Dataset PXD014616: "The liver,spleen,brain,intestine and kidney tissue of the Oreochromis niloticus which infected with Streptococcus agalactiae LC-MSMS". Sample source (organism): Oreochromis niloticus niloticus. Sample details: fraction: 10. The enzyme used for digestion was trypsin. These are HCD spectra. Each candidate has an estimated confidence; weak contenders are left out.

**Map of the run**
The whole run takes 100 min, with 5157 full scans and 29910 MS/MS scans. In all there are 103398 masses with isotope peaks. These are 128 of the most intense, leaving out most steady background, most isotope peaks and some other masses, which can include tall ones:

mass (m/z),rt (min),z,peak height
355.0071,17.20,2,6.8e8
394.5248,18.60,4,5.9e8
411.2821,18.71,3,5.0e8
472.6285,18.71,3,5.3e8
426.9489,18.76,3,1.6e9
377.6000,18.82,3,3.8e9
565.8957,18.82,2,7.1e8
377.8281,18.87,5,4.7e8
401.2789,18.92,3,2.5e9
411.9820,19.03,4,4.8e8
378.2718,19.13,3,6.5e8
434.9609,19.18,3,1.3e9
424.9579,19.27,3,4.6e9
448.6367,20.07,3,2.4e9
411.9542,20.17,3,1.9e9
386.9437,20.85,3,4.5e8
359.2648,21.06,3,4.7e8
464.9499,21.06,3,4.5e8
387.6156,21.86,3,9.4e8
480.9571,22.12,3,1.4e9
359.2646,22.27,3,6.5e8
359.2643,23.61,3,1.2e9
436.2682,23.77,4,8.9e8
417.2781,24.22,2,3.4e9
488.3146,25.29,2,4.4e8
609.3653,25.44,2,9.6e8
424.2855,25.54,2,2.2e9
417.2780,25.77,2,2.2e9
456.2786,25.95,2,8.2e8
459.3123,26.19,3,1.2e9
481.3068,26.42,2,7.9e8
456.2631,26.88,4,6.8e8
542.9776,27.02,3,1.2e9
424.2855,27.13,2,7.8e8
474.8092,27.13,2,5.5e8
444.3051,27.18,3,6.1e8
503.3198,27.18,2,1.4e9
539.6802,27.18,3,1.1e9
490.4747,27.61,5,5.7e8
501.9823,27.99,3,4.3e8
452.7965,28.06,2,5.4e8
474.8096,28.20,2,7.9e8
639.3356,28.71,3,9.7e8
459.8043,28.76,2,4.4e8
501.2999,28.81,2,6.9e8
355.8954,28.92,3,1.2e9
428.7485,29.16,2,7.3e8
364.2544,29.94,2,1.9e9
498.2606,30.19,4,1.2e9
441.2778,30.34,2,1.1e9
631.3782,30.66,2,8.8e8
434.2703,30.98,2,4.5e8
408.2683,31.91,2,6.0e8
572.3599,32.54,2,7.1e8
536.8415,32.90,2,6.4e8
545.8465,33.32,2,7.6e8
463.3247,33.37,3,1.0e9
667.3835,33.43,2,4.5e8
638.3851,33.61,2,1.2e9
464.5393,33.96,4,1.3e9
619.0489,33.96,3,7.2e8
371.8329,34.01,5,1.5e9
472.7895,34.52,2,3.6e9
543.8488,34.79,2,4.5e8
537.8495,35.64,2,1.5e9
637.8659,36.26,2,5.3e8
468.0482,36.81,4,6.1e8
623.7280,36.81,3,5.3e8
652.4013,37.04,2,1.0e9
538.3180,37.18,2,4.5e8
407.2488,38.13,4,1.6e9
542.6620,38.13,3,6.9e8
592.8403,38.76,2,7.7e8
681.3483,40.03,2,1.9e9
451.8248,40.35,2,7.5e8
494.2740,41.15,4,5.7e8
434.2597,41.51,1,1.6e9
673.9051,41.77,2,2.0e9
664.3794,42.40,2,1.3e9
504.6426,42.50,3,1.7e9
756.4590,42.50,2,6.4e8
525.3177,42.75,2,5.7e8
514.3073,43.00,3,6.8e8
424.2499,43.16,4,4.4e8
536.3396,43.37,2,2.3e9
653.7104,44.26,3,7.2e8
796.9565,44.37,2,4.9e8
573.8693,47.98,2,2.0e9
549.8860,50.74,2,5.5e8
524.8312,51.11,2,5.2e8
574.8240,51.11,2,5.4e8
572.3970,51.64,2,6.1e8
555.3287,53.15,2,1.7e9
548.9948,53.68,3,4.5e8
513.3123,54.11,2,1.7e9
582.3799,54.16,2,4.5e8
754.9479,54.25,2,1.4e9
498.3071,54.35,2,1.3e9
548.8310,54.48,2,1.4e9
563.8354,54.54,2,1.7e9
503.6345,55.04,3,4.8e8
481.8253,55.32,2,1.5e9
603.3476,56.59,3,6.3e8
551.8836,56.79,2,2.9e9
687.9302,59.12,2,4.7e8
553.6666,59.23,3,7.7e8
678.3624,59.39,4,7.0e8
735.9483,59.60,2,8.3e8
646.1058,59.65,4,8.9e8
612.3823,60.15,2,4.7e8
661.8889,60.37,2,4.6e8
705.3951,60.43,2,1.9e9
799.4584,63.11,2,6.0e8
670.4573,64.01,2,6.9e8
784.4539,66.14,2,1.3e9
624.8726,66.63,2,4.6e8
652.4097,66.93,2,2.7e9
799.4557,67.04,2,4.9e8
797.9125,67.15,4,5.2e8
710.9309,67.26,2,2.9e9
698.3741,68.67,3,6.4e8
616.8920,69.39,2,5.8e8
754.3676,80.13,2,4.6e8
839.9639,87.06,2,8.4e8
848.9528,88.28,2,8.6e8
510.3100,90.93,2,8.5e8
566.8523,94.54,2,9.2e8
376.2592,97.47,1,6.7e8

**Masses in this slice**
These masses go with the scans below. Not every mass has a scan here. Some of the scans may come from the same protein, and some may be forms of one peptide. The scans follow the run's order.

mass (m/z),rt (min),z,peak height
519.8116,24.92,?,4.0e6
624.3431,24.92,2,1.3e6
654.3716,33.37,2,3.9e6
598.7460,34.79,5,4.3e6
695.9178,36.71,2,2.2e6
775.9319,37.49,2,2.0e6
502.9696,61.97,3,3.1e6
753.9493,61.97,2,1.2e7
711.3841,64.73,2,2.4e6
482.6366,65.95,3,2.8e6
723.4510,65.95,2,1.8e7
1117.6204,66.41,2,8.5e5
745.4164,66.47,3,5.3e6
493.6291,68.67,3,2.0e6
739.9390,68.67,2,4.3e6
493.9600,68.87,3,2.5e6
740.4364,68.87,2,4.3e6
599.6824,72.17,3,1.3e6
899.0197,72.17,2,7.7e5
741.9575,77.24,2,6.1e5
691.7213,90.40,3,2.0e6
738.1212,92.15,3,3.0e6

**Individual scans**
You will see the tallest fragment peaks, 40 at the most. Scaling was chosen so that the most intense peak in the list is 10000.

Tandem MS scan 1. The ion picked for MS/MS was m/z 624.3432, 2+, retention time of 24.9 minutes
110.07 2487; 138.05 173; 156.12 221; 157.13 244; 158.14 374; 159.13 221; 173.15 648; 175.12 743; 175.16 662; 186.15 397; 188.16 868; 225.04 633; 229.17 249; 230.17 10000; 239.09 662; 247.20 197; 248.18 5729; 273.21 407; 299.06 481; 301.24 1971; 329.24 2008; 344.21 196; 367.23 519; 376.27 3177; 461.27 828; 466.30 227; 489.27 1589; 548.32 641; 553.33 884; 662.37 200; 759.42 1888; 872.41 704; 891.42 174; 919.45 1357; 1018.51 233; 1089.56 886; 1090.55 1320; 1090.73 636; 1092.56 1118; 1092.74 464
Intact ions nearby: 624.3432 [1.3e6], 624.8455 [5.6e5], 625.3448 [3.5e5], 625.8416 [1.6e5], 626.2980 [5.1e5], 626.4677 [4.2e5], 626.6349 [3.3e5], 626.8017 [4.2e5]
Annotation:
ion	m/z
cleaved tag	230.17
a(1)	301.24
b(1)	329.24
y(1)	376.27
a(2)	461.27
b(2)	489.27
y(3)	548.32
y(4)	662.37
y(5)	759.42
b(6)	872.41
y(6)	919.45
Top candidate: (tmt)-VC(cam)PNGDK(tmt)
Est. probability: 0.85
Alternatives: nothing close

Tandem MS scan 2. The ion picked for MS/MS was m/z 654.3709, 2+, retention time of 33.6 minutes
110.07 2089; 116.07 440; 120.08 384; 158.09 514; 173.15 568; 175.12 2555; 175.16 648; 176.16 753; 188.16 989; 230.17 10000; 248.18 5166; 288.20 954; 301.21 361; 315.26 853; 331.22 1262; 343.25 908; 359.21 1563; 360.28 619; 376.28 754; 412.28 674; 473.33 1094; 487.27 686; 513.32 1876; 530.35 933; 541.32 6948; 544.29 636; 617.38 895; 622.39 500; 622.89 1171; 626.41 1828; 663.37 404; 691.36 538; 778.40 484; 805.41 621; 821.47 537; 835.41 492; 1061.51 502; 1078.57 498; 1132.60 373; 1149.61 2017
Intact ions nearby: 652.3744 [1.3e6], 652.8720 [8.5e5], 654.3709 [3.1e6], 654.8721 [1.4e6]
Annotation:
ion	m/z
immonium F	120.08
cleaved tag	230.17
a(1)	331.22
b(1)	359.21
y(1)	376.28
y(2)	473.33
b(2)	487.27
y(3)-17	513.32
y(3)	530.35
b(3)	544.29
y(4)	617.38
a(4)	663.37
b(4)	691.36
b(5)	778.40
y(6)	821.47
b(6)	835.41
Top candidate: (tmt)-EQGFSGPK(tmt)
Est. probability: 0.99
Alternatives: nothing close

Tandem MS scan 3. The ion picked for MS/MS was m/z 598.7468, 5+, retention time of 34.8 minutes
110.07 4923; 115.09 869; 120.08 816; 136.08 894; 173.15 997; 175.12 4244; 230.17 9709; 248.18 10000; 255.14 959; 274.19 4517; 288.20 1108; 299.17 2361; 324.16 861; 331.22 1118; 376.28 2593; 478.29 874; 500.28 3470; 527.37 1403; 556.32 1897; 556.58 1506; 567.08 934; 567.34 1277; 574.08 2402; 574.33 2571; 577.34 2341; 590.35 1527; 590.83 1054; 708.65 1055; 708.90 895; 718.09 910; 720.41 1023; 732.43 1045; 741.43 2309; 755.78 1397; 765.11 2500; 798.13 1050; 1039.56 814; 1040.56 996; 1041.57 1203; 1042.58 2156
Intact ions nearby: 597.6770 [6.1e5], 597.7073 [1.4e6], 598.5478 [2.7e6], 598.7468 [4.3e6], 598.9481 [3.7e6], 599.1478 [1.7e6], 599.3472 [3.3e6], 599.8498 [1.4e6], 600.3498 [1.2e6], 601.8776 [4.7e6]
Annotation:
ion	m/z
y(1)	175.12
cleaved tag	230.17
y(2)	274.19
y(5)^2	299.17
int. PPE	324.16
b(1)	331.22
y(4)	500.28
b(14)^3	741.43
b(15)^3	765.11
b(16)^3	798.13
Top candidate: (tmt)-TEEDRPSK(tmt)PK(tmt)PPTAAVPPEVR with an M+1 precursor
Est. probability: 0.55
Alternatives: nothing close

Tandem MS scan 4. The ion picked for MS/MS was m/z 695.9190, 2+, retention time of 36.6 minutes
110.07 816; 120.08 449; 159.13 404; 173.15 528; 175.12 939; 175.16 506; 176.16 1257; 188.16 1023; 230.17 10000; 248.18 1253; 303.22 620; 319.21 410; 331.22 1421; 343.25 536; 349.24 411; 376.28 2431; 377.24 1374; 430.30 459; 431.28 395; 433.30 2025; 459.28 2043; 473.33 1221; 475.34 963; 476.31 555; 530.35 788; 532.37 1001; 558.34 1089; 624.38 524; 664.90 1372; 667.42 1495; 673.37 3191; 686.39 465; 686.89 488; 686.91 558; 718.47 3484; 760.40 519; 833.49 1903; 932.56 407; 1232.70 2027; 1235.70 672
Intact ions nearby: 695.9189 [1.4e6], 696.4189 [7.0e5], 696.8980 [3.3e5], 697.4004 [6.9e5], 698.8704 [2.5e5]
Annotation:
ion	m/z
cleaved tag	230.17
a(1)	303.22
b(1)	331.22
y(1)	376.28
a(2)	431.28
y(2)	433.30
b(2)	459.28
a(3)	530.35
y(3)	532.37
b(3)	558.34
b(4)	673.37
parent-18^2	686.91
y(5)	718.47
b(5)	760.40
y(6)	833.49
y(7)	932.56
Top candidate: (tmt)-TQVN(deam)SVVGK(tmt)
Est. probability: 0.99
Alternatives: nothing close

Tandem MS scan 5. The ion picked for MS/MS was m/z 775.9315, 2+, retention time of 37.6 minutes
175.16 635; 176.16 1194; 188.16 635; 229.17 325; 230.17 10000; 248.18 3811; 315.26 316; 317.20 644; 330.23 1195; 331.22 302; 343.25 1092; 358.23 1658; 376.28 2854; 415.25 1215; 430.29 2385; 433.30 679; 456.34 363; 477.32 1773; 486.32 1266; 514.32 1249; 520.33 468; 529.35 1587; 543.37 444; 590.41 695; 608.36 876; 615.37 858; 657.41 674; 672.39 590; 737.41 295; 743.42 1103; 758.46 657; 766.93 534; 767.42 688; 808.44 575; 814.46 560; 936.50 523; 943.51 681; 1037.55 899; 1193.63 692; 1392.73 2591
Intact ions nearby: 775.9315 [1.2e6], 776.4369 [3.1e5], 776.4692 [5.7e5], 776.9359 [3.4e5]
Annotation:
ion	m/z
cleaved tag	230.17
a(1)	330.23
b(1)	358.23
y(1)	376.28
b(2)	415.25
y(2)	477.32
a(3)	486.32
b(3)	514.32
y(3)	608.36
b(4)	615.37
b(5)	672.39
y(4)	737.41
b(6)	743.42
parent-18^2	766.93
parent-17^2	767.42
y(5)	808.44
b(7)	814.46
y(7)	936.50
b(8)	943.51
y(8)	1037.55
y(10)	1193.63
Top candidate: (tmt)-QGVTGAAEMTK(tmt)
Est. probability: 0.99
Alternatives: nothing close

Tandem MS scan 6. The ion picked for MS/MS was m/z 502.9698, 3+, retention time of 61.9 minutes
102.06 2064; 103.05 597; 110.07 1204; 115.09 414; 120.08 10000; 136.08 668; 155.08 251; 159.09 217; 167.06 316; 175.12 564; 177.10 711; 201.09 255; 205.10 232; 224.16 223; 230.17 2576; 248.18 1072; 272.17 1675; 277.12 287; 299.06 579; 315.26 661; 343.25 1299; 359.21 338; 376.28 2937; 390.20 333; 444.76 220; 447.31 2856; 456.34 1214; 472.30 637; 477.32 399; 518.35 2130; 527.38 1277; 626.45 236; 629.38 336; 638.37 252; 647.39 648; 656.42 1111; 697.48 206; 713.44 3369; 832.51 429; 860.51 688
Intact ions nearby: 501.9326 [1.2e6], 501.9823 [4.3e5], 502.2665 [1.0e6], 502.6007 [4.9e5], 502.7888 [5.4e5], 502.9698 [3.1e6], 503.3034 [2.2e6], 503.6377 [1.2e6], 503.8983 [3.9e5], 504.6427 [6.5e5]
Annotation:
ion	m/z
immonium E	102.06
immonium F	120.08
int. GF-28	177.10
int. AE	201.09
int. GF	205.10
y(2)^2	224.16
cleaved tag	230.17
int. FE	277.12
a(1)	315.26
b(1)	343.25
y(1)	376.28
y(2)	447.31
b(2)	456.34
y(3)	518.35
b(3)	527.38
y(4)-18	629.38
y(4)	647.39
b(4)	656.42
b(5)	713.44
a(6)	832.51
b(6)	860.51
Top candidate: (tmt)-IIAEGFEAAK(tmt)
Est. probability: 0.99
Alternatives: nothing close

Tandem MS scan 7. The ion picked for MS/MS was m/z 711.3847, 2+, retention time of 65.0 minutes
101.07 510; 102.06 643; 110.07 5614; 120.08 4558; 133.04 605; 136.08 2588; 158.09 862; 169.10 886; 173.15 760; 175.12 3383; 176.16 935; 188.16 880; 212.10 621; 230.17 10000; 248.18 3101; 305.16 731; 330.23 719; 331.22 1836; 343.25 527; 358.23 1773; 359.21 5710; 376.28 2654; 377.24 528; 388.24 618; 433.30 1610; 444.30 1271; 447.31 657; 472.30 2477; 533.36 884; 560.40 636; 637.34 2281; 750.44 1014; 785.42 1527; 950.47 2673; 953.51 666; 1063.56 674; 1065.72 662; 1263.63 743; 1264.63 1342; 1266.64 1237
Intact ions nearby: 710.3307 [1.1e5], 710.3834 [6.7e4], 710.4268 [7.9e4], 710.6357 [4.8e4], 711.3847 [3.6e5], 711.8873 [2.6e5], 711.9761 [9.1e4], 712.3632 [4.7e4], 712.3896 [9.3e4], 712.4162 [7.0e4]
Annotation:
ion	m/z
immonium E	102.06
immonium F	120.08
y(1)-17	158.09
int. PA	169.10
y(1)	175.12
cleaved tag	230.17
y(2)-17	305.16
a(1)	331.22
b(1)	359.21
a(2)	444.30
b(2)	472.30
y(5)	637.34
b(5)	785.42
y(8)	950.47
b(7)	953.51
y(9)	1063.56
Top candidate: (tmt)-EIPSEPAFFR
Est. probability: 0.85
Alternatives: nothing close

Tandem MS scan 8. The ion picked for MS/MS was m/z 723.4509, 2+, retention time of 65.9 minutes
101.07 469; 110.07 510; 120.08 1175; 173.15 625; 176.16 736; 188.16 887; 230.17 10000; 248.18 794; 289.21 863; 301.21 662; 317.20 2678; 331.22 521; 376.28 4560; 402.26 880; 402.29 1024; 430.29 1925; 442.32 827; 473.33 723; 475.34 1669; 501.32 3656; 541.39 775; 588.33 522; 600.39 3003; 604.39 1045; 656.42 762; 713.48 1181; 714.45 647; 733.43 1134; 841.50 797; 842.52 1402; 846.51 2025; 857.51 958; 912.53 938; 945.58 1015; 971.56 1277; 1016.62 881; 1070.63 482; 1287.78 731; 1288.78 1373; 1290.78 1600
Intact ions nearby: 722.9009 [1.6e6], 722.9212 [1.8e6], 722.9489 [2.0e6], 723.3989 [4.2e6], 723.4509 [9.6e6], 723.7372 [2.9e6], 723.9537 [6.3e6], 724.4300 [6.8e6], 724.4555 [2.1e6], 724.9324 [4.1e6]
Annotation:
ion	m/z
cleaved tag	230.17
a(1)	289.21
b(1)	317.20
y(1)	376.28
a(2)	402.29
b(2)	430.29
a(3)	473.33
y(2)	475.34
b(3)	501.32
b(4)	600.39
y(3)	604.39
b(5)	713.48
parent-18^2	714.45
y(4)	733.43
b(6)	842.52
y(5)	846.51
y(6)	945.58
b(7)	971.56
y(7)	1016.62
b(8)	1070.63
Top candidate: (tmt)-SLAVLEEVK(tmt)
Est. probability: 0.99
Alternatives: nothing close

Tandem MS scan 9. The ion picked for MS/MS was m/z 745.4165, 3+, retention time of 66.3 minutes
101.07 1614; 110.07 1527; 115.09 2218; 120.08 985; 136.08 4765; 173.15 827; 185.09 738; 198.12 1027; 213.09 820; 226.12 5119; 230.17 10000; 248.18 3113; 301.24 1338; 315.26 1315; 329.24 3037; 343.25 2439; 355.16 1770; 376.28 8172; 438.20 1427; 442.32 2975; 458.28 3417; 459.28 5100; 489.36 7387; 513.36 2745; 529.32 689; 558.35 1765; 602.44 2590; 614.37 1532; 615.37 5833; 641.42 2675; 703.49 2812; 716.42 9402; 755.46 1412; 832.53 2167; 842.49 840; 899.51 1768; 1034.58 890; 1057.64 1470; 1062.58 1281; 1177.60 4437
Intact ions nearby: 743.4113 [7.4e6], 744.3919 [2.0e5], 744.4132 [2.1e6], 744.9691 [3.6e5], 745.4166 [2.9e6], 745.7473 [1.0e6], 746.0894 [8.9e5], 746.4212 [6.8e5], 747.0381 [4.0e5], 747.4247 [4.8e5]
Annotation:
ion	m/z
immonium Q	101.07
immonium Y	136.08
int. DP-28	185.09
int. PQ-28	198.12
int. DP	213.09
int. PQ	226.12
cleaved tag	230.17
a(1)	301.24
b(1)	329.24
int. PQE	355.16
y(1)	376.28
b(2)	442.32
y(2)	489.36
b(3)	513.36
y(7)^2	529.32
y(3)	602.44
b(4)	641.42
y(4)	703.49
b(5)	755.46
y(5)	832.53
b(6)	842.49
b(7)	899.51
a(8)	1034.58
y(7)	1057.64
b(8)	1062.58
b(9)	1177.60
Top candidate: (tmt)-VLAQNSGYDPQETLLK(tmt)
Est. probability: 0.99
Alternatives: nothing close

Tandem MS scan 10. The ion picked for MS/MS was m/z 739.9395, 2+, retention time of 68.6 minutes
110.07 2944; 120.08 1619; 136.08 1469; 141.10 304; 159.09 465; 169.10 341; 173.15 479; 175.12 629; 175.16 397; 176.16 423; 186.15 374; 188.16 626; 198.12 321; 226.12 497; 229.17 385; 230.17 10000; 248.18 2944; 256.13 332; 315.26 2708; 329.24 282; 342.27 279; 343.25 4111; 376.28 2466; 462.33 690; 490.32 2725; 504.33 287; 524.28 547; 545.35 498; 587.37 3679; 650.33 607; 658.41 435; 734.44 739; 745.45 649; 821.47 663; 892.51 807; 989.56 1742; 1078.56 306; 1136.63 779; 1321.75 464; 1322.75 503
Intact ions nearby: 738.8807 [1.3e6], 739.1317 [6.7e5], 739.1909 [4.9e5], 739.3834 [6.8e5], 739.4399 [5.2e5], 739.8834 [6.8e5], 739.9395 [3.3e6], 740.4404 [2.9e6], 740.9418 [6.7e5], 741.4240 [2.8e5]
Annotation:
ion	m/z
immonium F	120.08
int. PA-28	141.10
int. PA	169.10
cleaved tag	230.17
int. PAS	256.13
a(1)	315.26
b(1)	343.25
y(1)	376.28
a(2)	462.33
b(2)	490.32
b(3)	587.37
b(4)	658.41
y(4)	734.44
b(5)	745.45
y(5)	821.47
b(6)	892.51
b(7)	989.56
y(8)	1136.63
Top candidate: (tmt)-IFPASFPNK(tmt)
Est. probability: 0.99
Alternatives: nothing close

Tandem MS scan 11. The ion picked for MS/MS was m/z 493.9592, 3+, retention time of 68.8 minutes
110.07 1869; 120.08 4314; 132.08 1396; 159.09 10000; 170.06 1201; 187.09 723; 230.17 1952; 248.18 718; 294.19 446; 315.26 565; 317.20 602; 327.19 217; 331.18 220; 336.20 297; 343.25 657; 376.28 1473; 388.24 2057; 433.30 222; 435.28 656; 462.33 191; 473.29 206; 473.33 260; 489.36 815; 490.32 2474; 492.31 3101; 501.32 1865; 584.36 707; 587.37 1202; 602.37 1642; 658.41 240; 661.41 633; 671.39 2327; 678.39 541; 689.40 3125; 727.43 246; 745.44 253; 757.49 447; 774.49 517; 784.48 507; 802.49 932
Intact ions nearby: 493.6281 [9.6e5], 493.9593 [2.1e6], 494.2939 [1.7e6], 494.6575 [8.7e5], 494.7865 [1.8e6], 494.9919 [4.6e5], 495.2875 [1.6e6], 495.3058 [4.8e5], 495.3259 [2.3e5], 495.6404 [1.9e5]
Annotation:
ion	m/z
immonium F	120.08
cleaved tag	230.17
a(1)	315.26
b(1)	343.25
y(1)	376.28
a(2)	462.33
y(2)-18	473.29
b(2)	490.32
b(3)	587.37
b(4)	658.41
b(5)-18	727.43
b(5)	745.44
Top candidate: (tmt)-IFPASFPN(deam)K(tmt)
Est. probability: 0.45
Alternatives: (tmt)-IFPASFPNK(tmt) with an M+1 precursor (0.45)

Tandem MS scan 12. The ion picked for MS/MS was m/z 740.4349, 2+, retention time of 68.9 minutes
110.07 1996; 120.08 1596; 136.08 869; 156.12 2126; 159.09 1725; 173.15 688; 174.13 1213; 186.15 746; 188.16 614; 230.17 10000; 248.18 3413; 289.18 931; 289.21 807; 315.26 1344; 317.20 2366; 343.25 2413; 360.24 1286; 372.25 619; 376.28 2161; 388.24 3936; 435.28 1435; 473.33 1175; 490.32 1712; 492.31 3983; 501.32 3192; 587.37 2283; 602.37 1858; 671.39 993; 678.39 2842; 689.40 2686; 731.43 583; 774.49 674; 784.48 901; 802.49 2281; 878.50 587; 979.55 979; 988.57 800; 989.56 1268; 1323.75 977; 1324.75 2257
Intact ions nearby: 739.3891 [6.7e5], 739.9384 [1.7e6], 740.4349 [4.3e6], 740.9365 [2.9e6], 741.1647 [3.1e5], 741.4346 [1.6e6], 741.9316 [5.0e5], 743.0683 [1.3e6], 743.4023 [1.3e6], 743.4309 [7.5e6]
Annotation:
ion	m/z
immonium F	120.08
cleaved tag	230.17
a(1)	315.26
b(1)	343.25
y(1)	376.28
b(2)	490.32
b(3)	587.37
parent-17^2	731.43
b(7)	989.56
Top candidate: (tmt)-IFPASFPNK(tmt) with an M+1 precursor
Est. probability: 0.65
Alternatives: (tmt)-IFPASFPN(deam)K(tmt) (0.25)

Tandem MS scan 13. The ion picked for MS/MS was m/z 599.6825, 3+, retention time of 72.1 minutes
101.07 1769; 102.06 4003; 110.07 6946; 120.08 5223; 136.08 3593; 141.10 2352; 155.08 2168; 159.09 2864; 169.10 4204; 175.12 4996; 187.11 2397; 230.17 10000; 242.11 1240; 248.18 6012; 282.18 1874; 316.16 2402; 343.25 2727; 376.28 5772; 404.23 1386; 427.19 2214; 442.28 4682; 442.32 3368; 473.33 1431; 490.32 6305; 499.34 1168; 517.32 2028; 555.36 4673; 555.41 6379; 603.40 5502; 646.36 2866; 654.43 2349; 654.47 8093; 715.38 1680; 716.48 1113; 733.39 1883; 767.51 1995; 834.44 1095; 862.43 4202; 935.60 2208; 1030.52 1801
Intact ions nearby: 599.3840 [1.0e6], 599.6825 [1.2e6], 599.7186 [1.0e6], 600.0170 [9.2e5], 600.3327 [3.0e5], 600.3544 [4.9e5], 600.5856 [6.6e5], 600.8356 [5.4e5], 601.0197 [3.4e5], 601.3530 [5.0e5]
Annotation:
ion	m/z
immonium E	102.06
y(1)	175.12
cleaved tag	230.17
int. PAL	282.18
b(2)	404.23
y(4)	442.28
b(3)	517.32
y(5)	555.36
b(4)	646.36
y(6)	654.43
b(5)-18	715.38
b(5)	733.39
y(7)	767.51
a(6)	834.44
b(6)	862.43
y(9)	935.60
b(8)	1030.52
Top candidate: (tmt)-SSIESEPALVLGPLR
Est. probability: 0.99
Alternatives: nothing close

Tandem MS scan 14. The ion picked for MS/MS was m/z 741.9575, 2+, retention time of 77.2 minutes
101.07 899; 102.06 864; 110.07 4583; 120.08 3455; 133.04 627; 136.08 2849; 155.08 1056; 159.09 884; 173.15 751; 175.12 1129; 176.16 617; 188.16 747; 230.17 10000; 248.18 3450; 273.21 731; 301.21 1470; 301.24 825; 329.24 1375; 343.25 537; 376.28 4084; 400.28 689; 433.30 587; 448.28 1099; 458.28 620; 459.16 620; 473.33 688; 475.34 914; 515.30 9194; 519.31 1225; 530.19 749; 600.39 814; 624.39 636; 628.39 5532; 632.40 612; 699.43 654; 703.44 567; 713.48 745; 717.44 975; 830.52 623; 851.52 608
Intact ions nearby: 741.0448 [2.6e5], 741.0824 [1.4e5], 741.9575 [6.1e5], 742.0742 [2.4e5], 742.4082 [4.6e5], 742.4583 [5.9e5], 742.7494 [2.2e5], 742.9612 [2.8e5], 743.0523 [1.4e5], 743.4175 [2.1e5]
Annotation:
ion	m/z
immonium F	120.08
cleaved tag	230.17
a(1)	273.21
b(1)	301.21
y(1)	376.28
b(2)	448.28
b(3)	519.31
y(3)	624.39
b(4)	632.40
b(5)	703.44
y(6)	851.52
Top candidate: (tmt)-AFALAGVTFK(tmt)
Est. probability: 0.99
Alternatives: nothing close

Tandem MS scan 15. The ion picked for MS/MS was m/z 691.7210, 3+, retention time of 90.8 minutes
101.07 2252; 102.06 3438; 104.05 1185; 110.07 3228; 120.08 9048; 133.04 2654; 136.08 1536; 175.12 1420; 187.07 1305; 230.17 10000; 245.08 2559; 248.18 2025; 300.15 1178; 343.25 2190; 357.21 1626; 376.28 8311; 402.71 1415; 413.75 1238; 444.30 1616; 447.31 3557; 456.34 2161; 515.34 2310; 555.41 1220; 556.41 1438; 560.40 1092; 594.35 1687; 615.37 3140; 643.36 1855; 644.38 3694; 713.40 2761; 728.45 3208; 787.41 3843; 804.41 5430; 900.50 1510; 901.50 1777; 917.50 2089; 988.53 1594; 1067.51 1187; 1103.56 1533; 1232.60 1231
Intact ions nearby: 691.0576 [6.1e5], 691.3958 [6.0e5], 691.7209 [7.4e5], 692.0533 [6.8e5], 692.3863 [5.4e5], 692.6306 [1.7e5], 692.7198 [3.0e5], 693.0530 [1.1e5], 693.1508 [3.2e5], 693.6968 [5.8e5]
Annotation:
ion	m/z
immonium E	102.06
immonium C(cam)	133.04
cleaved tag	230.17
int. LAD	300.15
y(1)	376.28
b(2)	444.30
y(2)	447.31
b(3)	515.34
y(4)	615.37
b(4)	644.38
y(5)	728.45
b(5)	804.41
b(6)	917.50
b(7)	988.53
b(8)	1103.56
b(9)	1232.60
Top candidate: (tmt)-TIAEC(cam)LADELIN(-nh3)AAK(tmt)
Est. probability: 0.40
Alternatives: nothing close

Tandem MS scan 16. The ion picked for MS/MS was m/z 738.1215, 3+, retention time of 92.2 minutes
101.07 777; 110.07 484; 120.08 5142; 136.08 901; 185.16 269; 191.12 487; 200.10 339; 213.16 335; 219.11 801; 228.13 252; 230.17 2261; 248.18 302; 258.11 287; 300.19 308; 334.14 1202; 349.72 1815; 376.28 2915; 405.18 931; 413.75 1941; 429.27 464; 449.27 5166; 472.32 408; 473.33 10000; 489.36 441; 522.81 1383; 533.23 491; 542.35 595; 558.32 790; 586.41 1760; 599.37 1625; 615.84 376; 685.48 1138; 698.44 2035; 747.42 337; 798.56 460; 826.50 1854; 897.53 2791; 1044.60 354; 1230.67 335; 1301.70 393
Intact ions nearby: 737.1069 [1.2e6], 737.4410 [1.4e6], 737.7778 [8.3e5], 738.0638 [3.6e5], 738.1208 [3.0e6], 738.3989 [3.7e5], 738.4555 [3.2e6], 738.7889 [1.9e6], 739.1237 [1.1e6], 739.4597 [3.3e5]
Annotation:
ion	m/z
immonium Q	101.07
immonium F	120.08
int. LV-28	185.16
int. AF-28	191.12
int. QA	200.10
int. LV	213.16
int. AF	219.11
int. VQ	228.13
cleaved tag	230.17
int. ADA	258.11
int. FAD	334.14
y(1)	376.28
int. AFAD	405.18
b(2)	429.27
y(2)	473.33
b(3)	542.35
y(3)	586.41
b(4)	599.37
y(4)	685.48
b(5)	698.44
y(5)	798.56
b(6)	826.50
b(7)	897.53
b(8)	1044.60
b(10)	1230.67
b(11)	1301.70
Top candidate: (tmt)-AQLGVQAFADALLVIPK(tmt)
Est. probability: 0.99
Alternatives: nothing close

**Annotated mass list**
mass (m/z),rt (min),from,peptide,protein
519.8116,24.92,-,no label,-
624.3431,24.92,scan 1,(tmt)-VC(cam)PNGDK(tmt),CCT6B
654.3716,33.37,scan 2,(tmt)-EQGFSGPK(tmt),RTN1
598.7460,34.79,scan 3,(tmt)-TEEDRPSK(tmt)PK(tmt)PPTAAVPPEVR with an M+1 precursor (uncertain),"RTN1, if the peptide is right"
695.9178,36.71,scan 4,(tmt)-TQVN(deam)SVVGK(tmt),RTN1
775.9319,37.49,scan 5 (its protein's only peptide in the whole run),(tmt)-QGVTGAAEMTK(tmt),Alpha-synuclein (I3KCI5) (rests on one peptide)
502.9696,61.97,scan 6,(tmt)-IIAEGFEAAK(tmt),CCT6B
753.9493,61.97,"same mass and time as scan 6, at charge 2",(tmt)-IIAEGFEAAK(tmt),CCT6B
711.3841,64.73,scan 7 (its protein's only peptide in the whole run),(tmt)-EIPSEPAFFR,AGPAT5 (rests on one peptide)
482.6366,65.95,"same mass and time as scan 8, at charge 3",(tmt)-SLAVLEEVK(tmt),CCT6B
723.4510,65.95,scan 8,(tmt)-SLAVLEEVK(tmt),CCT6B
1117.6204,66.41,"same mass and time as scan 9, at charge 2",(tmt)-VLAQNSGYDPQETLLK(tmt),CCT6B
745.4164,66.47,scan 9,(tmt)-VLAQNSGYDPQETLLK(tmt),CCT6B
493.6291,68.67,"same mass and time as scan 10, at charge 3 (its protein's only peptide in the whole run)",(tmt)-IFPASFPNK(tmt),HM13 (rests on one peptide)
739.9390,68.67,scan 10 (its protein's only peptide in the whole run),(tmt)-IFPASFPNK(tmt),HM13 (rests on one peptide)
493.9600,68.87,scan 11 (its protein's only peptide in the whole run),(tmt)-IFPASFPN(deam)K(tmt) (uncertain),HM13 (rests on one peptide)
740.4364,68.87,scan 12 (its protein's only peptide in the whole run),(tmt)-IFPASFPNK(tmt) with an M+1 precursor (uncertain),HM13 (rests on one peptide)
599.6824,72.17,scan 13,(tmt)-SSIESEPALVLGPLR,NOMO1
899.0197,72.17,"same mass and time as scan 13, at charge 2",(tmt)-SSIESEPALVLGPLR,NOMO1
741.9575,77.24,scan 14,(tmt)-AFALAGVTFK(tmt),NOMO1
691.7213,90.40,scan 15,(tmt)-TIAEC(cam)LADELIN(-nh3)AAK(tmt) (only a guess),"RPS5, if the peptide is right"
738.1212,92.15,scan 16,(tmt)-AQLGVQAFADALLVIPK(tmt),CCT6B

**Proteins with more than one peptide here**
- Scans 1, 6, 8, 9 and 16: 5 peptides of Chaperonin containing TCP1, subunit 6A (zeta 1) (CCT6B, A0A669EN66). These scans cover residues 161-170, 173-181, 324-330 and 476-508 of its 603 residues.
- Scans 2 and 4: 2 peptides of Reticulon (RTN1, I3KW57). These scans cover residues 438-445 and 707-715 of its 728 residues. Scan 3 may belong here too.
- Scans 13 and 14: 2 peptides of NODAL modulator 1 (NOMO1, I3KRK4). These scans cover residues 701-715 and 888-897 of its 1238 residues.